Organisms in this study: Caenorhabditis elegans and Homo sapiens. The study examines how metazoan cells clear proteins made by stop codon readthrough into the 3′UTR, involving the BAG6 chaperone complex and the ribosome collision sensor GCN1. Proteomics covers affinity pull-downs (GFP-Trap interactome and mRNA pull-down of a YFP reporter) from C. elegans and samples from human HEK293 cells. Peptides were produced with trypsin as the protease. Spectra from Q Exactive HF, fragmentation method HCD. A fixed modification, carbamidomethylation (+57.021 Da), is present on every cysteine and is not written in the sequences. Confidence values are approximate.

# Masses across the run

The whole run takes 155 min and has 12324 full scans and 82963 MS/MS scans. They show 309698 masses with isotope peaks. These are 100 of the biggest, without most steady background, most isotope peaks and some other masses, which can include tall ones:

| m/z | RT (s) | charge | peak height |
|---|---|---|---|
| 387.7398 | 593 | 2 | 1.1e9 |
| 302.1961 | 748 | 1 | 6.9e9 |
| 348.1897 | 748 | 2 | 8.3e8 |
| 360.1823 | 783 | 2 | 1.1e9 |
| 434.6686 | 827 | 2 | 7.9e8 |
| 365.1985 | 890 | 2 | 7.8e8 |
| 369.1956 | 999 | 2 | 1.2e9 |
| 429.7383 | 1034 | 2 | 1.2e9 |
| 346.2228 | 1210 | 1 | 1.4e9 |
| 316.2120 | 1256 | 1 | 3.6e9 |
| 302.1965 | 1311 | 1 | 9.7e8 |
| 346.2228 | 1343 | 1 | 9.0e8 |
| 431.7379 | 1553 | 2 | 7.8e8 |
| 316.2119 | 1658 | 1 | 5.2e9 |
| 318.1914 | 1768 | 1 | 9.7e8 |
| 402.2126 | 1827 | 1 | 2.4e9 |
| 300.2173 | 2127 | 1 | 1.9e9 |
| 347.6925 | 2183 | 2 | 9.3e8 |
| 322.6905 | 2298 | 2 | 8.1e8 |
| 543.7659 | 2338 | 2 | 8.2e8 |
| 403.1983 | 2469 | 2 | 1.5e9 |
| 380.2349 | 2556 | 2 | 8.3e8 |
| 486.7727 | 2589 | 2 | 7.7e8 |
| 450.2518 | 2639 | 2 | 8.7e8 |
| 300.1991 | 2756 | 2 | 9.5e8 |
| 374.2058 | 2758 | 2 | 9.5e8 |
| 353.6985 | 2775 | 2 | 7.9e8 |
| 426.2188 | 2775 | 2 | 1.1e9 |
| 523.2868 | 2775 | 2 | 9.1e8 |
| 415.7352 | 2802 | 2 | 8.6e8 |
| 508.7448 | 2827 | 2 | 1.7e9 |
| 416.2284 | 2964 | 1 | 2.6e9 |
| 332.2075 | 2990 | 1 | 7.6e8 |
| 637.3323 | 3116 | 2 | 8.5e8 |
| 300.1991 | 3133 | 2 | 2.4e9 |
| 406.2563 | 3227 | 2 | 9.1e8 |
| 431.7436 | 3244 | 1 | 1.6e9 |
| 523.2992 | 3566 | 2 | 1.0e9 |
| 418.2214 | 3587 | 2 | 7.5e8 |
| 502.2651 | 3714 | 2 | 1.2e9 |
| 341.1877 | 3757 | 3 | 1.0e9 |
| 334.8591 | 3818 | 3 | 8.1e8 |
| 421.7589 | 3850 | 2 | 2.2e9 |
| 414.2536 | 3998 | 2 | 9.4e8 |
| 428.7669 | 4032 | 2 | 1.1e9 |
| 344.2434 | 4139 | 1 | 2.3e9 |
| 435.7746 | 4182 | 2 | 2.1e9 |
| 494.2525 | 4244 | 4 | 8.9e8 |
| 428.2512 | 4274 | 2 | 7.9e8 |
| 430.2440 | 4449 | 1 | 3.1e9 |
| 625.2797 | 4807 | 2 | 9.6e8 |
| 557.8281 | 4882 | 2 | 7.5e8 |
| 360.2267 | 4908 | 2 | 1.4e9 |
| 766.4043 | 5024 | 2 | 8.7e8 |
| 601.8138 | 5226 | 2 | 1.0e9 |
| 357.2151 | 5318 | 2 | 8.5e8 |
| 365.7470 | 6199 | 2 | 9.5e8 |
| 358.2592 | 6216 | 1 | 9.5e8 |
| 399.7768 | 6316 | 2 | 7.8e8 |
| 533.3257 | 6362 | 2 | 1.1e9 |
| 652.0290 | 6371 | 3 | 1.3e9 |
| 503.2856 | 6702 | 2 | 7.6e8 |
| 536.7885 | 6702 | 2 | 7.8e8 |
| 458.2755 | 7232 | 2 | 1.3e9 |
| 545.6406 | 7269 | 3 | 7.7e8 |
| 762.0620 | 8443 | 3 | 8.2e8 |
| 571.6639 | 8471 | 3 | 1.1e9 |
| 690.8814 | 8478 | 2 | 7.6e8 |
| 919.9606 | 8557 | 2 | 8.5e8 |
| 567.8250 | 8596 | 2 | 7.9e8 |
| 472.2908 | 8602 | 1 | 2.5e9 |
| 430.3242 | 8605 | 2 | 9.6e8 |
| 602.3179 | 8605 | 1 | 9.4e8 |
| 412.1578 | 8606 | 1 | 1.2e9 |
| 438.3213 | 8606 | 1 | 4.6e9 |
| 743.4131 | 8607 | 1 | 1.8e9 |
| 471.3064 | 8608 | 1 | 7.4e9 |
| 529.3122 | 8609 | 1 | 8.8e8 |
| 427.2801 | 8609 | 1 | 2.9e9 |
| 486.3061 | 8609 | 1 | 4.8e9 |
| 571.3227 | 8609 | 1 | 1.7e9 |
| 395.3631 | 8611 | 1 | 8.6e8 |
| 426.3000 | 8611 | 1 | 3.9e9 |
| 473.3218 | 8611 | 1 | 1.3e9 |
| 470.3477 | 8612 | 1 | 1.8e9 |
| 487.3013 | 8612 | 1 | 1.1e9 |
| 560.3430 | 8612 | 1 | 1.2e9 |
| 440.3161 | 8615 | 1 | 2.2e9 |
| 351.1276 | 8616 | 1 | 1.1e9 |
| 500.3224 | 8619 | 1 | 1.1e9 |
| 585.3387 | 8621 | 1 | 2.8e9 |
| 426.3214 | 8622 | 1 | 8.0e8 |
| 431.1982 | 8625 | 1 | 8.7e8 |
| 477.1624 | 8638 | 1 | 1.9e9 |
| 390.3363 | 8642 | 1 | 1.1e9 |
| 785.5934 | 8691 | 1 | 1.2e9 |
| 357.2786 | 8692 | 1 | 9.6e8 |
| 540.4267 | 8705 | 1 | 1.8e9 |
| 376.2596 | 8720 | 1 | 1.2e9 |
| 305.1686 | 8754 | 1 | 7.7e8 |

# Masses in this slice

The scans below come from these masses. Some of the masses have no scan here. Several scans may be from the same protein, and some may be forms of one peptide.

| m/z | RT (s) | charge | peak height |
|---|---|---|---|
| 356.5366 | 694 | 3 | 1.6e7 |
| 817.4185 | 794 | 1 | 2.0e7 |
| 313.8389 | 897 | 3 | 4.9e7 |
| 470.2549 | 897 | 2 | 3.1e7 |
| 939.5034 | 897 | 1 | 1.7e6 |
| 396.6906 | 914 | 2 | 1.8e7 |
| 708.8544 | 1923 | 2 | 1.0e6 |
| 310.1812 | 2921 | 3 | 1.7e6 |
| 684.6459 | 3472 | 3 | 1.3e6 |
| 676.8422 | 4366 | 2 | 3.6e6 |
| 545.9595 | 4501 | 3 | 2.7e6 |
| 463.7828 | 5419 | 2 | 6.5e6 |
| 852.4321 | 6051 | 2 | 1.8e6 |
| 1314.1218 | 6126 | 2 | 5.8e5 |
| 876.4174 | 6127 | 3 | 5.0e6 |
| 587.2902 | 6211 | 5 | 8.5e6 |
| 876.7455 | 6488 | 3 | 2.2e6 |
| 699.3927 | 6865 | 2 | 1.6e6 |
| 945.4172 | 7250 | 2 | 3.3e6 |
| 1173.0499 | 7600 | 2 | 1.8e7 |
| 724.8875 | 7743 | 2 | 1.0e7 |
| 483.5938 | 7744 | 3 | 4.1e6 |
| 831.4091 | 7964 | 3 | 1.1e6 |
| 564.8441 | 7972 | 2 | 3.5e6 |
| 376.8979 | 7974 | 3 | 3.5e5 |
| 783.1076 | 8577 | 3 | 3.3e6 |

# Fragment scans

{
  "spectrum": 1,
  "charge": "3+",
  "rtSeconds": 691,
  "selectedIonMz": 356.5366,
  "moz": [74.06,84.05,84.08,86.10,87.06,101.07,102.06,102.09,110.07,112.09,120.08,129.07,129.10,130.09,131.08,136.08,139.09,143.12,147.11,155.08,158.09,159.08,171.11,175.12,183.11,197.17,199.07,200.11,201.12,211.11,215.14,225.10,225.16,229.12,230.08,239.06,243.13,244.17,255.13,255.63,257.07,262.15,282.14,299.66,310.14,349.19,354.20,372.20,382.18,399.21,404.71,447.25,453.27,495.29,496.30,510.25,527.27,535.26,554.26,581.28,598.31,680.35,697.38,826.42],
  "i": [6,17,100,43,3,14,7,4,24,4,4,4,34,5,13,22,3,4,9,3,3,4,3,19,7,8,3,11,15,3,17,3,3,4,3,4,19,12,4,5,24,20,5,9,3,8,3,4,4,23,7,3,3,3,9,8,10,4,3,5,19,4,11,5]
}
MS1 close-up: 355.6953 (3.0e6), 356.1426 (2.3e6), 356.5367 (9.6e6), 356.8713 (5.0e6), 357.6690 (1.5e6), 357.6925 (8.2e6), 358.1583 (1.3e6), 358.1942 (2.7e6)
Peak labels:
y1 +R 175.12
y2 +S 262.15
y3 +H 399.21
y3++ 200.11
y4 +Q 527.27
y5 +A 598.31
y5++ 299.66
y6 +V 697.38
y6++ 349.19
y7 +E 826.42
y1-NH3 158.09
y3-NH3 382.18
y4-NH3 510.25
y4-H2O++ 255.13
y4-NH3++ 255.63
y5-NH3 581.28
y6-NH3 680.35
y7-H2O++ 404.71
b2-NH3 225.16
b3-NH3 354.20
b4-NH3 453.27
Imm-E-H2O 84.05
Imm-K-NH3 84.08
Imm-L/I 86.10
Imm-Q 101.07
Imm-E 102.06
Imm-H 110.07
Imm-R-NH3 112.09
Peptide call: KLEVAQHSR
Posterior probability: 99%
From: Large ribosomal subunit protein eL43 (rpl-37A, Q9U2A8)

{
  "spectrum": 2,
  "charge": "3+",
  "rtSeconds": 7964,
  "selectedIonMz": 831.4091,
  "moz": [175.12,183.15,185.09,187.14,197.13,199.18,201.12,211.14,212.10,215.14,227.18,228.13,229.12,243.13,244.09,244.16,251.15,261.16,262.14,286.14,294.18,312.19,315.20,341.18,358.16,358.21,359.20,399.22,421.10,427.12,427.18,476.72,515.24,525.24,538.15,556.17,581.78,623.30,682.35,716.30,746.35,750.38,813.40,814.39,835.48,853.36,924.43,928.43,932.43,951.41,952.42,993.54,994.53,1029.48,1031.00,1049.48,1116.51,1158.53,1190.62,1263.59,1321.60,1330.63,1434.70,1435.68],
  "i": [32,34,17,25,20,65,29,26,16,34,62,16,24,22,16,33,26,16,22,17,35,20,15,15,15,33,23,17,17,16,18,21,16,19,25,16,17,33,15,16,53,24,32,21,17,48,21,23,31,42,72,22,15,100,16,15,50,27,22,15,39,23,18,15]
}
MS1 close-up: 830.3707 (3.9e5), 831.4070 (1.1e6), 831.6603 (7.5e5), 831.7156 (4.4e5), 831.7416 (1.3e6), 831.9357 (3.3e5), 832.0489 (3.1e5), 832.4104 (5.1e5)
Peak labels:
y1 +R 175.12
y6 746.35
y7 +W 932.43
y8 +P 1029.48
y8++ 515.24
y9 +S 1116.51
y11 +TL 1330.63
b6 716.30
b7 +H 853.36
b7++ 427.18
b8 +V 952.42
b8++ 476.72
b9 +P 1049.48
b9++ 525.24
b10++ +L 581.78
b11 +T 1263.59
b11-H2O++ 623.30
a8 924.43
internal PLT-H2O 294.18
internal PLT 312.19
internal TLSP 399.22
Peptide call: DATQHYHVPLTLSPWGYSTYR
Posterior probability: 99%
From: Probable 5-hydroxyisourate hydrolase R09H10.3 (R09H10.3, Q21882)

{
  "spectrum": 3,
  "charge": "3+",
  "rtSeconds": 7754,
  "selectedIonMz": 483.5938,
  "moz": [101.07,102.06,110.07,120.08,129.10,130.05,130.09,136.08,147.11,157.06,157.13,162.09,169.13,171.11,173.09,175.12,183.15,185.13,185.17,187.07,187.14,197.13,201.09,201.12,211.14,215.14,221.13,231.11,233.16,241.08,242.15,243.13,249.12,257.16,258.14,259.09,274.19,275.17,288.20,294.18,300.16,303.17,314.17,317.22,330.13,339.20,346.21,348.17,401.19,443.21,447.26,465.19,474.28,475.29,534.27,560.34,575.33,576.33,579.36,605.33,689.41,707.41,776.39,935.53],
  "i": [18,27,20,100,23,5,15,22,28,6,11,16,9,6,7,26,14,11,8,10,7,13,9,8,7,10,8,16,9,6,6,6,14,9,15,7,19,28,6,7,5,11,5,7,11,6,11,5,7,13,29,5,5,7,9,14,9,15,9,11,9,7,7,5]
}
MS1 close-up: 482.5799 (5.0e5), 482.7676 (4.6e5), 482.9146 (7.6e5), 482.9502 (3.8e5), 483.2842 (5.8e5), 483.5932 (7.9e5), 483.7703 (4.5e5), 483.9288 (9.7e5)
Peak labels:
y1 +K 147.11
y2 +Q 275.17
y3 +A 346.21
y4 +T 447.26
y5 +L 560.34
y6 +F 707.41
b2 +IA 185.13
b3 +E 314.17
b4 +E 443.21
y1-H2O 129.10
y1-NH3 130.09
y2-H2O 257.16
y2-NH3 258.14
a2 157.13
internal EIG 300.16
internal AEE 330.13
Imm-Q 101.07
Imm-E 102.06
Imm-F 120.08
Peptide call: IAEEIGEFLTAQK
Posterior probability: 99%
From: Laminin subunit beta-1 (lam-1, O44565)

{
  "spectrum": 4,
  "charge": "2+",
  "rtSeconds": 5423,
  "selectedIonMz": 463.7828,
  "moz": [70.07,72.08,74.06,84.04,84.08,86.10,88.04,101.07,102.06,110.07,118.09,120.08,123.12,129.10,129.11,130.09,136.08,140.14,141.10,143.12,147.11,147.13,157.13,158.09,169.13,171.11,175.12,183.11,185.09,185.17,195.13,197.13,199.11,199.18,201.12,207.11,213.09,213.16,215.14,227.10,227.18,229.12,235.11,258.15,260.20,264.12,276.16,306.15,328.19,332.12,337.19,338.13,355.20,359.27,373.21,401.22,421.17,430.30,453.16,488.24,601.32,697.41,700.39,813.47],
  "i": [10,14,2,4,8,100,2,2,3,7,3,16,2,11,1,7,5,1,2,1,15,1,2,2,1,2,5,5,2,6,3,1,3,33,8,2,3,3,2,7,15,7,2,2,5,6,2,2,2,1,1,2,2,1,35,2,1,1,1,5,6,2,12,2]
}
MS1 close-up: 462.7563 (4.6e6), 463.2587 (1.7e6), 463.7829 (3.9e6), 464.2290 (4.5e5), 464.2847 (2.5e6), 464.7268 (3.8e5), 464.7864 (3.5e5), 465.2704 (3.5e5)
Peak labels:
y1 +K 147.11
y2 +E 276.16
y3 +P 373.21
y4 +D 488.24
y5 +L 601.32
y6 +V 700.39
y7 +L 813.47
b2 +LL 227.18
y1-H2O 129.10
y1-NH3 130.09
y2-H2O 258.15
y3-H2O 355.20
a2 199.18
internal DP-CO 185.09
internal LV-CO 185.17
internal PE-CO 199.11
internal LD-CO 201.12
internal DP 213.09
internal LV 213.16
internal PE 227.10
internal LD 229.12
internal VLD 328.19
Imm-P 70.07
Imm-V 72.08
Imm-E-H2O 84.04
Imm-K-NH3 84.08
Imm-L/I 86.10
Imm-D 88.04
Imm-E 102.06
Peptide call: LLVLDPEK
Posterior probability: 99%
From: Mitogen-activated protein kinase pmk-3 (pmk-3, O44514)

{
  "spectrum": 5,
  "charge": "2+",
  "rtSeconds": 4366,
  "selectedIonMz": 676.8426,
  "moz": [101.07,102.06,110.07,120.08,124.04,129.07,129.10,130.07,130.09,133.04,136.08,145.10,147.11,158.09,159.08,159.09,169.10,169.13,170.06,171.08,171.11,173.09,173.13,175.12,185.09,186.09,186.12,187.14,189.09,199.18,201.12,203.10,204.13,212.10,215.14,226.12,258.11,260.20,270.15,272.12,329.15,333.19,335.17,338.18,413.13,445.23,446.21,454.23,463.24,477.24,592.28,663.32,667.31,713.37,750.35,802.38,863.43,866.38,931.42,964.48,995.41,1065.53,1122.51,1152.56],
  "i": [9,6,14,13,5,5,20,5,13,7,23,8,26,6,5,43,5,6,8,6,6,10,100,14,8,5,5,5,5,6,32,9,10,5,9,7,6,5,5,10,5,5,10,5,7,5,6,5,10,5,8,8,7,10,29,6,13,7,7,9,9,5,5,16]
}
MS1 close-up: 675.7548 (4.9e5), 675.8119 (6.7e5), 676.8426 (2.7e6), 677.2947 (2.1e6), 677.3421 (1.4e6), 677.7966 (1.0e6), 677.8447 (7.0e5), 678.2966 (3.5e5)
Peak labels: nothing assigned
Peptide call: none found

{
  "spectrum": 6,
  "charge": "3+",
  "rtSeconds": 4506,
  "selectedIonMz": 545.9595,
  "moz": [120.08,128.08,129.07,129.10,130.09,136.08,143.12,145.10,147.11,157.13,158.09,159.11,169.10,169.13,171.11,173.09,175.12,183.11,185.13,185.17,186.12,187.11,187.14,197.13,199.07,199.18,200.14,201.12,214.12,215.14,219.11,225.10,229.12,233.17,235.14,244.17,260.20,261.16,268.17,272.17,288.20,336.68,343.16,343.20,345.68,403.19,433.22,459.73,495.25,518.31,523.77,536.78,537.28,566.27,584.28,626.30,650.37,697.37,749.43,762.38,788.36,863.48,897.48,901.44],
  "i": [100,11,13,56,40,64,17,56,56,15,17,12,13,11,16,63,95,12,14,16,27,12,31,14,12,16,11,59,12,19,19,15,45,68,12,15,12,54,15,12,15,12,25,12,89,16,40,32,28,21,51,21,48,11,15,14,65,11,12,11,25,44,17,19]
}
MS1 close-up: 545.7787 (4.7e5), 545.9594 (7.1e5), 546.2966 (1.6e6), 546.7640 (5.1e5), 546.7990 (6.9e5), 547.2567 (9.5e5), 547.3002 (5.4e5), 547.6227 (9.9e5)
Peak labels: nothing assigned
Peptide call: unassigned
Some peaks fit a peptide that may have been co-isolated: VENVLAQYR (2+), giving y1 175.12, b2 229.12, b3 343.16, y4 537.28, y5 650.37, y6 749.43, y7 863.48

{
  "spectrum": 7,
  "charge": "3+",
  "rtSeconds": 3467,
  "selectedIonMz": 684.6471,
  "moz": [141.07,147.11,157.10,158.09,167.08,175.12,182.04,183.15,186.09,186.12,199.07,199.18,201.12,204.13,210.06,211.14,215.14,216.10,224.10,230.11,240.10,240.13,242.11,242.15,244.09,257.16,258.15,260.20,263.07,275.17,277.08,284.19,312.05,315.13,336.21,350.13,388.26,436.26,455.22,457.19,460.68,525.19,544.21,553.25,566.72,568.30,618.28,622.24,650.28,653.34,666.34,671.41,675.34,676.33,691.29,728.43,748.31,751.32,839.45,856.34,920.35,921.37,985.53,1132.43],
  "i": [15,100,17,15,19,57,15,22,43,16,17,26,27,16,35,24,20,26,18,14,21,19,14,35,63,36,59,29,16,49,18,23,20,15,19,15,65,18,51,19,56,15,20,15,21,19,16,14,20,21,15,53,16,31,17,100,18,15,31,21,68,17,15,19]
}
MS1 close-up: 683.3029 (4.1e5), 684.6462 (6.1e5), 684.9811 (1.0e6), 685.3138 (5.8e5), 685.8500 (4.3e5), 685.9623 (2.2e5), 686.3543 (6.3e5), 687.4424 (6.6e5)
Peak labels:
y1 +K 147.11
y2 +Q 275.17
y3 +I 388.26
y6 +PSV 671.41
y6++ 336.21
y7 +G 728.43
y9 +EQ 985.53
b4 457.19
b5 +S 544.21
b6 +F 691.29
b7 +G 748.31
b9 +GD 920.35
b9++ 460.68
y2-H2O 257.16
y2-NH3 258.15
y8-NH3 839.45
b10-H2O++ 525.19
b11-CH4SO 1132.43
internal GPS-H2O 224.10
internal GPS 242.11
internal EQG 315.13
Peptide call: AM(+15.99)THSFGGDM(+15.99)EQGPSVIQK
Posterior probability: 99%
From: Armadillo-type protein (CELE_Y38E10A.22, H2KMK6)

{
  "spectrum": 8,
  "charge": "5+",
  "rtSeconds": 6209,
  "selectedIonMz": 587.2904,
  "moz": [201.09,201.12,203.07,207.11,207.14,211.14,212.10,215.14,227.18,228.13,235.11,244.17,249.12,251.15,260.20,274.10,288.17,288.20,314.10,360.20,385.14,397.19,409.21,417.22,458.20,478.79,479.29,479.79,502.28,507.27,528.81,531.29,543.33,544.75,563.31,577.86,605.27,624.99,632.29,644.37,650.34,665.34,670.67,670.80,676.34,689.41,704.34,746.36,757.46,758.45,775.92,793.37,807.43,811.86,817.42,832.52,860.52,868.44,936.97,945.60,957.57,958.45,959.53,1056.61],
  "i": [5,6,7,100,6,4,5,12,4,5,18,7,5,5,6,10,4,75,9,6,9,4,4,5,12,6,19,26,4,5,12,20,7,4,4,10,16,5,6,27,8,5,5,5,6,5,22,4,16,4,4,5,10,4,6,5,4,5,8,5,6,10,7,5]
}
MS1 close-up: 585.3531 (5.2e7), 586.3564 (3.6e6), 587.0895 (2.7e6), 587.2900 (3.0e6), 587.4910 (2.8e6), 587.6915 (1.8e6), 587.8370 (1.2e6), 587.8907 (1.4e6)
Peak labels:
y2 +LR 288.20
y5 +GAD 531.29
y6 +I 644.37
y7 +L 757.46
y12++ 650.34
y16++ 868.44
y17++ +H 936.97
y17+++ 624.99
y18+++ +H 670.67
b2 +SF 235.11
a2 207.11
internal SD 203.07
internal LI 227.18
internal LH 251.15
internal SDA 274.10
Peptide call: SFESDAVVSHHADLHAGNYHLIGADLR picked at isotope +1
Posterior probability: 90%
From: Leucine carboxyl methyltransferase 1 (lcmt-1, P46554)

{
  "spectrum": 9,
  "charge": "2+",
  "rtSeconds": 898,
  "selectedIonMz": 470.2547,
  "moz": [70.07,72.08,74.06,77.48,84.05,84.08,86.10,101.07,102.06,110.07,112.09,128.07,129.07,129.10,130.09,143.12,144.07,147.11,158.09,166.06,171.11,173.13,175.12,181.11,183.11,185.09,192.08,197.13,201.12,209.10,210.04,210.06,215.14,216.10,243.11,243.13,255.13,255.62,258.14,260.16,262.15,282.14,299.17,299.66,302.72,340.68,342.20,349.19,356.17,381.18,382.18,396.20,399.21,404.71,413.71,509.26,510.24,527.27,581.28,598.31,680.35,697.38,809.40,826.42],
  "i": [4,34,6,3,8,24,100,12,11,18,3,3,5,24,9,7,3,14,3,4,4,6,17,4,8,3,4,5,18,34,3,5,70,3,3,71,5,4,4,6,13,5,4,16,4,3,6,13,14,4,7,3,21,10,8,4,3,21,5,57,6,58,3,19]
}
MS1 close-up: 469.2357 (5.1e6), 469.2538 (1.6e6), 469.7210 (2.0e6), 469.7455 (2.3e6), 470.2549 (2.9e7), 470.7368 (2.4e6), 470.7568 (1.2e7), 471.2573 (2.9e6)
Relative to scan 1, this peptide measures about 128.09 Da lighter. Recurring here: scan 1's y2, y3, y4, y5, y5++, y6, y6++ and y7.
Peak labels:
y1 +R 175.12
y2 +S 262.15
y3 +H 399.21
y4 +Q 527.27
y5 +A 598.31
y5++ 299.66
y6 +V 697.38
y6++ 349.19
y7 +E 826.42
y7++ 413.71
b2 +LE 243.13
b3 +V 342.20
y1-NH3 158.09
y3-NH3 382.18
y4-H2O 509.26
y4-NH3 510.24
y4-H2O++ 255.13
y4-NH3++ 255.62
y5-NH3 581.28
y6-NH3 680.35
y6-NH3++ 340.68
y7-NH3 809.40
y7-H2O++ 404.71
a2 215.14
internal VA-CO 143.12
internal VA 171.11
internal VAQ 299.17
Imm-V 72.08
Imm-E-H2O 84.05
Imm-L/I 86.10
Imm-Q 101.07
Imm-E 102.06
Imm-H 110.07
Imm-R-NH3 112.09
Peptide call: LEVAQHSR
Posterior probability: 99%
From: Large ribosomal subunit protein eL43 (rpl-37A, Q9U2A8)

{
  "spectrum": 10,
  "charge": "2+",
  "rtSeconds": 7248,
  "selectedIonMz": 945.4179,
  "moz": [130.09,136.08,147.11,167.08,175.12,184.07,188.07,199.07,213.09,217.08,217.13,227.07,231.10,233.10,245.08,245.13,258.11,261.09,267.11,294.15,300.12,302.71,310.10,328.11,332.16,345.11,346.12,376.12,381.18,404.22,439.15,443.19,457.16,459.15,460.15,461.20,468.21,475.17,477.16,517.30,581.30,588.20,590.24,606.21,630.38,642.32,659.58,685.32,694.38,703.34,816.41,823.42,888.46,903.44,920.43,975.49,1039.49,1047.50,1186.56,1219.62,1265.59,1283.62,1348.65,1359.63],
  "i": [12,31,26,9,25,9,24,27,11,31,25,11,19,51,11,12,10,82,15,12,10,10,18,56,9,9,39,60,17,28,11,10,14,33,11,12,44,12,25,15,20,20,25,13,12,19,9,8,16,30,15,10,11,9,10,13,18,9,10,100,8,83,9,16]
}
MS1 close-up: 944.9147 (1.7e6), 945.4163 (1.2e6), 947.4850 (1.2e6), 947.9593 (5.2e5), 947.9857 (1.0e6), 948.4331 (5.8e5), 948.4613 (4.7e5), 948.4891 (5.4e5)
Peak labels: nothing assigned
Peptide call: no confident match

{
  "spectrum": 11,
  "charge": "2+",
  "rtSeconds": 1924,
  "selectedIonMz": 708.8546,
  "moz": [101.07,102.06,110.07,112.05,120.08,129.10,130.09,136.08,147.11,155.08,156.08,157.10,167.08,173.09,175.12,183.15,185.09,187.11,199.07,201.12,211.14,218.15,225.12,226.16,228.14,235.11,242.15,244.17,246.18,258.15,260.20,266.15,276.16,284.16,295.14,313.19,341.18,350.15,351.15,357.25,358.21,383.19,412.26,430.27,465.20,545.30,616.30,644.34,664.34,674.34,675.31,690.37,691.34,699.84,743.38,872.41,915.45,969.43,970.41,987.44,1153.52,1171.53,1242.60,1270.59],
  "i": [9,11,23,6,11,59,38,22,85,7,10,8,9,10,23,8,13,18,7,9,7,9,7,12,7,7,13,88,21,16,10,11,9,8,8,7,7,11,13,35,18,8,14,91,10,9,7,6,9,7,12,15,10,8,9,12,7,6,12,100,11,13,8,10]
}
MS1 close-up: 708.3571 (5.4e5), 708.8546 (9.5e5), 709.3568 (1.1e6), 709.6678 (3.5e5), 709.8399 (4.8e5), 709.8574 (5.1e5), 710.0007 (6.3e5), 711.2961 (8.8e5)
Peak labels:
y1 +K 147.11
y2 +V 246.18
y4 +PS 430.27
y5 +D 545.30
y6 +E 674.34
b6 743.38
b7 +E 872.41
b8 +D 987.44
b10 +PS 1171.53
b11 +V 1270.59
y1-H2O 129.10
y1-NH3 130.09
y4-H2O 412.26
y11-H2O 1242.60
b8-H2O 969.43
b8-NH3 970.41
b10-H2O 1153.52
p-H2O++ 699.84
internal PS-CO 157.10
internal PS-H2O 167.08
internal PS 185.09
internal SV 187.11
internal QL 242.15
internal PSV-H2O 266.15
internal PSV 284.16
Imm-Q 101.07
Imm-E 102.06
Peptide call: RSEQLEEDPSVK
Posterior probability: 90%
From: Resistance to inhibitors of cholinesterase protein 3 (ric-3, Q22472)

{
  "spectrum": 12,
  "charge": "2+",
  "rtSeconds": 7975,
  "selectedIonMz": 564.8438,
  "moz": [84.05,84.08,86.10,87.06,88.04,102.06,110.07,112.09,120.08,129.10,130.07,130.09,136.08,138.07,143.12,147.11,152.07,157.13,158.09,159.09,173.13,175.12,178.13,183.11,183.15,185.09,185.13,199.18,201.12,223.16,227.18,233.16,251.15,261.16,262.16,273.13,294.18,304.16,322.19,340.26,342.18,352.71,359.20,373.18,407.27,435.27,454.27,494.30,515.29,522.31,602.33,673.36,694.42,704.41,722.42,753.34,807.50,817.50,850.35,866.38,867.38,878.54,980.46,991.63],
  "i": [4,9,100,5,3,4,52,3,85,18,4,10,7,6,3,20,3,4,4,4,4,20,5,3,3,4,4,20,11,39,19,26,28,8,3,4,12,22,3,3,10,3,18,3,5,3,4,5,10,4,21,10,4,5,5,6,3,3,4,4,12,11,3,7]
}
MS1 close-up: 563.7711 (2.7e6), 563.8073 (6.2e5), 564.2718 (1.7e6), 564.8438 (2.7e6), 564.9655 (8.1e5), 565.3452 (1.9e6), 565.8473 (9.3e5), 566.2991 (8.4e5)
Peak labels:
y1 +K 147.11
y2 +F 294.18
y3 +L 407.27
y4 +S 494.30
y6 +SL 694.42
y7 +L 807.50
y8 +A 878.54
y9 +L 991.63
b2 +HL 251.15
b3 +A 322.19
b4 +L 435.27
b5 +S 522.31
b7 +LS 722.42
y1-H2O 129.10
y1-NH3 130.09
b7-H2O 704.41
b7-H2O++ 352.71
b8-H2O 817.50
a2 223.16
internal LA-CO 157.13
internal LS-CO 173.13
internal LS-H2O 183.11
internal LA 185.13
internal LS 201.12
internal LF-CO 233.16
internal LF 261.16
Imm-K-NH3 84.08
Imm-L/I 86.10
Imm-H 110.07
Imm-F 120.08
Peptide call: HLALSLSLFK
Posterior probability: 99%
From: Laminin subunit beta-1 (lam-1, O44565)

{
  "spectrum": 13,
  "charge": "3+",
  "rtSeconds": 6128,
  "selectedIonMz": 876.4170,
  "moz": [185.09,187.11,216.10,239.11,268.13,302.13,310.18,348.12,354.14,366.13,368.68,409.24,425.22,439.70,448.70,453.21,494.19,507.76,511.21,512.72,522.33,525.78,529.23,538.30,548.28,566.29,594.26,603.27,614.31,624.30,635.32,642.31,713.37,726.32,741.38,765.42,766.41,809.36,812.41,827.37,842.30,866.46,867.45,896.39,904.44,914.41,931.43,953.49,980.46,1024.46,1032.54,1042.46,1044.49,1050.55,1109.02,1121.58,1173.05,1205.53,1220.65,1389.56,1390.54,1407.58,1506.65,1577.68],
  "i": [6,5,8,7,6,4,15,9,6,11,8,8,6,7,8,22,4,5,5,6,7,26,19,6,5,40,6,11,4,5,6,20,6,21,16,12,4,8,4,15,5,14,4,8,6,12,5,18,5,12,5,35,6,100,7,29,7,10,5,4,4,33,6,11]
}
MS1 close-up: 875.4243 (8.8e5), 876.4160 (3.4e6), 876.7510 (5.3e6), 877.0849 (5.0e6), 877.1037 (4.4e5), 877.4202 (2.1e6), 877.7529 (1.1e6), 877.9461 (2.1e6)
Peak labels:
y2 +YK 310.18
y3 +V 409.24
y4 +I 522.33
y7 +GGE 765.42
y8 +T 866.46
y9 +S 953.49
y10 +P 1050.55
y10++ 525.78
y11 +A 1121.58
y12 +V 1220.65
b2 +HT 239.11
b3 +D 354.14
b4 +V 453.21
b5 +I 566.29
b6 +C 726.32
b7 +T 827.37
b8 +S 914.41
b9 +Q 1042.46
b10 +Y 1205.53
b10++ 603.27
b12 +SD 1407.58
b13 +V 1506.65
b14 +A 1577.68
y10-H2O 1032.54
b5-H2O 548.28
b7-H2O 809.36
b8-H2O 896.39
b8-H2O++ 448.70
b9-H2O 1024.46
b9-H2O++ 512.72
b10-H2O++ 594.26
a4 425.22
a5 538.30
internal PS 185.09
internal SQ 216.10
internal SDV 302.13
internal YSD-H2O 348.12
internal YSD 366.13
internal QYSD 494.19
internal PSTGGE 529.23
Peptide call: HTDVICTSQYSDVAPSTGGEIVYK
Posterior probability: 99%
From: Laminin subunit beta-1 (lam-1, O44565)

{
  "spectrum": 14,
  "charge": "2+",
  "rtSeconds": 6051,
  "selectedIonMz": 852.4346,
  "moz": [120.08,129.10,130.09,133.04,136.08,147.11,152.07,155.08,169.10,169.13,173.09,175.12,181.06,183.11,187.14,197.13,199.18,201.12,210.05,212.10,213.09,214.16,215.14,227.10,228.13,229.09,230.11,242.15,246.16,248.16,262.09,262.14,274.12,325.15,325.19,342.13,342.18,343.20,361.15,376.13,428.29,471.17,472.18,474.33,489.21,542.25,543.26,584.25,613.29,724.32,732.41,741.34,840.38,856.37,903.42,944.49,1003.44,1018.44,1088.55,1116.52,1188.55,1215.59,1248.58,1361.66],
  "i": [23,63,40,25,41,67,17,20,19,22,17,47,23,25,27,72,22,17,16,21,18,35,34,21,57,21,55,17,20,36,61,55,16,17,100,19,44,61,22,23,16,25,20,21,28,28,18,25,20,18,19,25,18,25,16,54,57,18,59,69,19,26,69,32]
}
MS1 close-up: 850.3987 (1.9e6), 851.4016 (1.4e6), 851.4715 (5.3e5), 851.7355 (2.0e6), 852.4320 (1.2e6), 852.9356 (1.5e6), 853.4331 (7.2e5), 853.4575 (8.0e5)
Peak labels:
y1 +K 147.11
y2 +T 248.16
y4 +LL 474.33
y6 +EE 732.41
y8 +PD 944.49
y10 +GS 1088.55
y11 +C 1248.58
y12 +L 1361.66
b2 +IT 215.14
b3 +Q 343.20
y1-H2O 129.10
y1-NH3 130.09
b2-H2O 197.13
b3-H2O 325.19
a2 187.14
internal PDE 342.13
internal PDEE 471.17
Imm-C(cam) 133.04
Peptide call: ITQLCGSPDEELLTK
Posterior probability: 99%
From: Mitogen-activated protein kinase pmk-3 (pmk-3, O44514)

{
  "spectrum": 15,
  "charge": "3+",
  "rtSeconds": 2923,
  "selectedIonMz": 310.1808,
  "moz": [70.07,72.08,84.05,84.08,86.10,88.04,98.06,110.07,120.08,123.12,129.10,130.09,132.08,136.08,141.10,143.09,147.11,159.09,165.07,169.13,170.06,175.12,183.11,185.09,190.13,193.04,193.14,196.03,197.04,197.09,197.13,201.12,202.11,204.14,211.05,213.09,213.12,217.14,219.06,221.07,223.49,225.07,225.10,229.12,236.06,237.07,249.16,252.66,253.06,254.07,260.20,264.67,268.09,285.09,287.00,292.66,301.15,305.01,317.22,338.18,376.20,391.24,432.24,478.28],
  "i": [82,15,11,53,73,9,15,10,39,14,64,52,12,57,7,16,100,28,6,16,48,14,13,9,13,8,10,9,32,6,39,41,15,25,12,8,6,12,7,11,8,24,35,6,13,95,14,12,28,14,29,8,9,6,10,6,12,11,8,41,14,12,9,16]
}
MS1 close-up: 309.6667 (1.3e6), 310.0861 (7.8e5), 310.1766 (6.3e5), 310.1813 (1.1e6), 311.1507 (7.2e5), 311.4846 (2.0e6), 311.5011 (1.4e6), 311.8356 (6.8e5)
Peak labels:
y1 +K 147.11
y2 +L 260.20
b2 +SH 225.10
b3 +L 338.18
y1-H2O 129.10
y1-NH3 130.09
Imm-P 70.07
Imm-K-NH3 84.08
Imm-L/I 86.10
Imm-H 110.07
Imm-Y 136.08
Peptide call: SHLPAYLK
Posterior probability: 95%
From: Armadillo-type protein (CELE_Y38E10A.22, H2KMK6)

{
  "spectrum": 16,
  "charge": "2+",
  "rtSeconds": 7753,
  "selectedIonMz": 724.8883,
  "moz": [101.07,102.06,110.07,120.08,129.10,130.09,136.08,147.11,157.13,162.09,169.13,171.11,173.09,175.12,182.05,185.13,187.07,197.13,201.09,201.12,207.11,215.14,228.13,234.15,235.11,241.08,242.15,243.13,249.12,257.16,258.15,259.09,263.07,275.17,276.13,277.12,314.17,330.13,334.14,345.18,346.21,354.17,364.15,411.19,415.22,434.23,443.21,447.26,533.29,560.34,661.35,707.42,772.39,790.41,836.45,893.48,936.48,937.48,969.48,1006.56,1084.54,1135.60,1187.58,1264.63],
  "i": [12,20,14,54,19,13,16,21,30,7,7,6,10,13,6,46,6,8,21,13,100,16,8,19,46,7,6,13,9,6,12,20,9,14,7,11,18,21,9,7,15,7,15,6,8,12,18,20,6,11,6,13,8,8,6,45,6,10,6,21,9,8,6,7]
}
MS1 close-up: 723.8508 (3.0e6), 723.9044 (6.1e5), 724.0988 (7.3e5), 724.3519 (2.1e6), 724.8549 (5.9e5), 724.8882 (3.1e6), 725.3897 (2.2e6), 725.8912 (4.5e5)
Same neutral mass as scan 3, at another charge and at about the same time. Shared peaks include scan 3's b3, b4, y1, y2, y3, y4, y5 and y6.
Peak labels:
y1 +K 147.11
y2 +Q 275.17
y3 +A 346.21
y4 +T 447.26
y5 +L 560.34
y6 +F 707.42
y7 +E 836.45
y8 +G 893.48
y9 +I 1006.56
y10 +E 1135.60
y11 +E 1264.63
b2 +IA 185.13
b3 +E 314.17
b4 +E 443.21
y1-H2O 129.10
y1-NH3 130.09
y2-H2O 257.16
y2-NH3 258.15
a2 157.13
a4 415.22
internal AEE 330.13
internal GEF 334.14
Imm-Q 101.07
Imm-E 102.06
Imm-F 120.08
Peptide call: IAEEIGEFLTAQK
Posterior probability: 99%
From: Laminin subunit beta-1 (lam-1, O44565)
Probable co-eluting peptide: SFEFFQQVAESK (2+), giving y2 234.15, b2 235.11, b3 364.15, y4 434.23, y5 533.29, y6 661.35, y8 936.48

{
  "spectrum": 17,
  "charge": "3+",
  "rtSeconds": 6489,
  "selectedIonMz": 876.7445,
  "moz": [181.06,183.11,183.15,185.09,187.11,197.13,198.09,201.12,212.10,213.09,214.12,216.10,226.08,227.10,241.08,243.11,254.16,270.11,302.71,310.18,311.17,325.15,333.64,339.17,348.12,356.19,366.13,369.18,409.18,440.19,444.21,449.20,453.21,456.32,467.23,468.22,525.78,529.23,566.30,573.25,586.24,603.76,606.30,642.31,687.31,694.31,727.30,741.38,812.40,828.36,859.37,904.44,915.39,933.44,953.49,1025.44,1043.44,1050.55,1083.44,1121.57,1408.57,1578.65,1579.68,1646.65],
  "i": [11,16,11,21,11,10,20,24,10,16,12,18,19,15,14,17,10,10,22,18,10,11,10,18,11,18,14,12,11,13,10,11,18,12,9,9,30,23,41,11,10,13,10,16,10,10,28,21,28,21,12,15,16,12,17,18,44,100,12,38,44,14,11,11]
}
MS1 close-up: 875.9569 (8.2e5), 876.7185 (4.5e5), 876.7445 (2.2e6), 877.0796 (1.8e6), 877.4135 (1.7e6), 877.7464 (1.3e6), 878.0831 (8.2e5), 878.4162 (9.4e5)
Peak labels: nothing assigned
Peptide call: no reliable match

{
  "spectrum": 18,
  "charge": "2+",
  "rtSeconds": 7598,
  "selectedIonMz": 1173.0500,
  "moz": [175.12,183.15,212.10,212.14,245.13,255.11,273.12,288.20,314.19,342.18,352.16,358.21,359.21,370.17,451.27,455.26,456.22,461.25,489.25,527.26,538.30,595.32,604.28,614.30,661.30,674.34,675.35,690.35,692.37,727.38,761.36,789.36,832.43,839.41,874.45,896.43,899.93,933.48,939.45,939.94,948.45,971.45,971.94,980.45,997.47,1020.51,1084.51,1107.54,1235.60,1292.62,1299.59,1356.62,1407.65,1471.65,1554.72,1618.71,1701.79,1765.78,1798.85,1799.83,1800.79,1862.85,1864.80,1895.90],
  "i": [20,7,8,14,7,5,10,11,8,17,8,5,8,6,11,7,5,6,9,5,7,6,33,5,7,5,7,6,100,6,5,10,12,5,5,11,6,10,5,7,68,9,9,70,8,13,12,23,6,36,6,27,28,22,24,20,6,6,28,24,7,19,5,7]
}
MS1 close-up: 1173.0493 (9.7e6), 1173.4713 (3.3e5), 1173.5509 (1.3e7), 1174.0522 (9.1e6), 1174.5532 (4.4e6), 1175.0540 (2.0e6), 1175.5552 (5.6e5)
Peak labels: nothing assigned
Peptide call: unknown

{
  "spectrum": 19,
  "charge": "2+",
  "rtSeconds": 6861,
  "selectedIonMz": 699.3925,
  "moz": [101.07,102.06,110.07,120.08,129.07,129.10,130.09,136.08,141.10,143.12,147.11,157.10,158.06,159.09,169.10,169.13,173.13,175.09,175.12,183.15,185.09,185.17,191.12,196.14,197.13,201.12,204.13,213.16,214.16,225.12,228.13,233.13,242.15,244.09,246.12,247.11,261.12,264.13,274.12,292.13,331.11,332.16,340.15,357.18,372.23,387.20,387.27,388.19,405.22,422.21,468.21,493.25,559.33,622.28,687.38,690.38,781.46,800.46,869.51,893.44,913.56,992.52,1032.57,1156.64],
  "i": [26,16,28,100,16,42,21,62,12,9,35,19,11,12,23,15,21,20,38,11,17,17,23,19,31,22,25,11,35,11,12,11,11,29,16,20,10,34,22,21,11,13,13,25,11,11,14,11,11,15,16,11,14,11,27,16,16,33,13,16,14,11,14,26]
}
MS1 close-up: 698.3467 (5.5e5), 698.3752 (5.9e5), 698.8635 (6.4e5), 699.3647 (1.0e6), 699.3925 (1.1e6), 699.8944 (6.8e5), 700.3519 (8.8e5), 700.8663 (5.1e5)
Peak labels:
y1 +R 175.12
y3 +VI 387.27
y5 +GD 559.33
y6 +Q 687.38
y7 +I 800.46
y8 +L 913.56
y10 +DQ 1156.64
b2 +QI 242.15
b3 +D 357.18
b2-NH3 225.12
b3-NH3 340.15
b4-NH3 468.21
a1 101.07
a2 214.16
p-H2O++ 690.38
Peptide call: QIDQLIQGDVIR
Posterior probability: 99%
From: Restriction endonuclease (CELE_F58F9.3, Q20990)
Probable co-eluting peptide: QYIVTAVEASMGK (2+), giving y1 147.11, y2 204.13, b2 292.13, b3 405.22, y4 422.21, y5 493.25, y6 622.28, y9 893.44, y10 992.52

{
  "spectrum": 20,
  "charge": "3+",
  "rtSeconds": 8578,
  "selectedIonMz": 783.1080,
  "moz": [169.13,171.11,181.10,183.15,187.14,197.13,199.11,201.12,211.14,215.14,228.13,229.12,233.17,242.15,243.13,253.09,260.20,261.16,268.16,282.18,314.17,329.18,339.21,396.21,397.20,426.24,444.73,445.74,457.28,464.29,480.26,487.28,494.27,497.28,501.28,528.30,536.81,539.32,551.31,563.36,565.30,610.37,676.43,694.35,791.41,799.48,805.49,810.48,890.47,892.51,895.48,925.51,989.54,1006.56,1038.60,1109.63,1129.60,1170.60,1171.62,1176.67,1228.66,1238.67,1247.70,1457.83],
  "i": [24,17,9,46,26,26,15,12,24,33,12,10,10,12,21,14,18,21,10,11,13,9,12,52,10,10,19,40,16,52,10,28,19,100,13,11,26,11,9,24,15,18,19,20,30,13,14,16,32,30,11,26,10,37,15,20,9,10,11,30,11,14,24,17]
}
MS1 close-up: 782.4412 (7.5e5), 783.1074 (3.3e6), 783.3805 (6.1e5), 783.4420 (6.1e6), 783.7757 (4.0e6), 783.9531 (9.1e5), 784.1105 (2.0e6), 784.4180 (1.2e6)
Peak labels:
y2 +IK 260.20
y4 +GF 464.29
y5 +V 563.36
y5++ 282.18
y6 +L 676.43
y7 +E 805.49
y8 +S 892.51
y9 +N 1006.56
y11 +GL 1176.67
y12 +A 1247.70
y14 +PL 1457.83
b2 +VP 197.13
b8 890.47
b8++ 445.74
b9++ +P 494.27
b12 +LAG 1228.66
y9-NH3 989.54
a2 169.13
internal LAG 242.15
internal TLN 329.18
internal PLAG 339.21
internal PTLN 426.24
internal PTLNI 539.32
Peptide call: VPTLNIHDPLAGLNSELVGFIK
Posterior probability: 99%
From: Zinc metalloproteinase nas-9 (nas-9, P91137)

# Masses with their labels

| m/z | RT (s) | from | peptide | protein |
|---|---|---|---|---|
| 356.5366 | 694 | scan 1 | KLEVAQHSR | rpl-37A |
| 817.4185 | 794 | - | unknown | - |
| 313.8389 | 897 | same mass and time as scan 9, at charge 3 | LEVAQHSR | rpl-37A |
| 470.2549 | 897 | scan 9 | LEVAQHSR | rpl-37A |
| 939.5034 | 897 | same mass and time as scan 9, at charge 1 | LEVAQHSR | rpl-37A |
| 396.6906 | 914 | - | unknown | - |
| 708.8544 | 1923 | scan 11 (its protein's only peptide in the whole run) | RSEQLEEDPSVK | ric-3 (rests on one peptide) |
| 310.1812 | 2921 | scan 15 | SHLPAYLK | Armadillo-type protein (H2KMK6) |
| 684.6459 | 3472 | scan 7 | AM(+15.99)THSFGGDM(+15.99)EQGPSVIQK | Armadillo-type protein (H2KMK6) |
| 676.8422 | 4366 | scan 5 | unknown | - |
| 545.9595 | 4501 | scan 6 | unknown | - |
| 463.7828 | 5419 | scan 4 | LLVLDPEK | pmk-3 |
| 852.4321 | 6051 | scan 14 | ITQLCGSPDEELLTK | pmk-3 |
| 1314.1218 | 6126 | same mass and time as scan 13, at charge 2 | HTDVICTSQYSDVAPSTGGEIVYK | lam-1 |
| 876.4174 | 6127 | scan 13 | HTDVICTSQYSDVAPSTGGEIVYK | lam-1 |
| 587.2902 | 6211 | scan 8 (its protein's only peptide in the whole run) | SFESDAVVSHHADLHAGNYHLIGADLR picked at isotope +1 | lcmt-1 (rests on one peptide) |
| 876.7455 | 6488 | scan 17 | unknown | - |
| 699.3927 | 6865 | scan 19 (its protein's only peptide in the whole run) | QIDQLIQGDVIR | Restriction endonuclease (Q20990) (rests on one peptide) |
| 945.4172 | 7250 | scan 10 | unknown | - |
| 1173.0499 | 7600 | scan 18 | unknown | - |
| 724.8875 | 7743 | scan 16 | IAEEIGEFLTAQK | lam-1 |
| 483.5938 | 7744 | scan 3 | IAEEIGEFLTAQK | lam-1 |
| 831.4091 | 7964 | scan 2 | DATQHYHVPLTLSPWGYSTYR | R09H10.3 |
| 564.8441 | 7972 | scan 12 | HLALSLSLFK | lam-1 |
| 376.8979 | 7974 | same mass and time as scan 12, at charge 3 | HLALSLSLFK | lam-1 |
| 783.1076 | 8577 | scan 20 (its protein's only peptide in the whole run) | VPTLNIHDPLAGLNSELVGFIK | nas-9 (rests on one peptide) |

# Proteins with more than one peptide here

- Scans 1 and 9: 2 peptides of Large ribosomal subunit protein eL43 (rpl-37A, Q9U2A8). These scans cover residues 28-36 of its 91 residues.
- Scans 3, 12, 13 and 16: 3 peptides of Laminin subunit beta-1 (lam-1, O44565). These scans cover residues 189-212, 745-754 and 1510-1522 of its 1790 residues.
- Scans 4 and 14: 2 peptides of Mitogen-activated protein kinase pmk-3 (pmk-3, O44514). These scans cover residues 341-355 and 399-406 of its 474 residues.
- Scans 7 and 15: 2 peptides of Armadillo-type protein (CELE_Y38E10A.22, H2KMK6). These scans cover residues 50-68 and 189-196 of its 428 residues.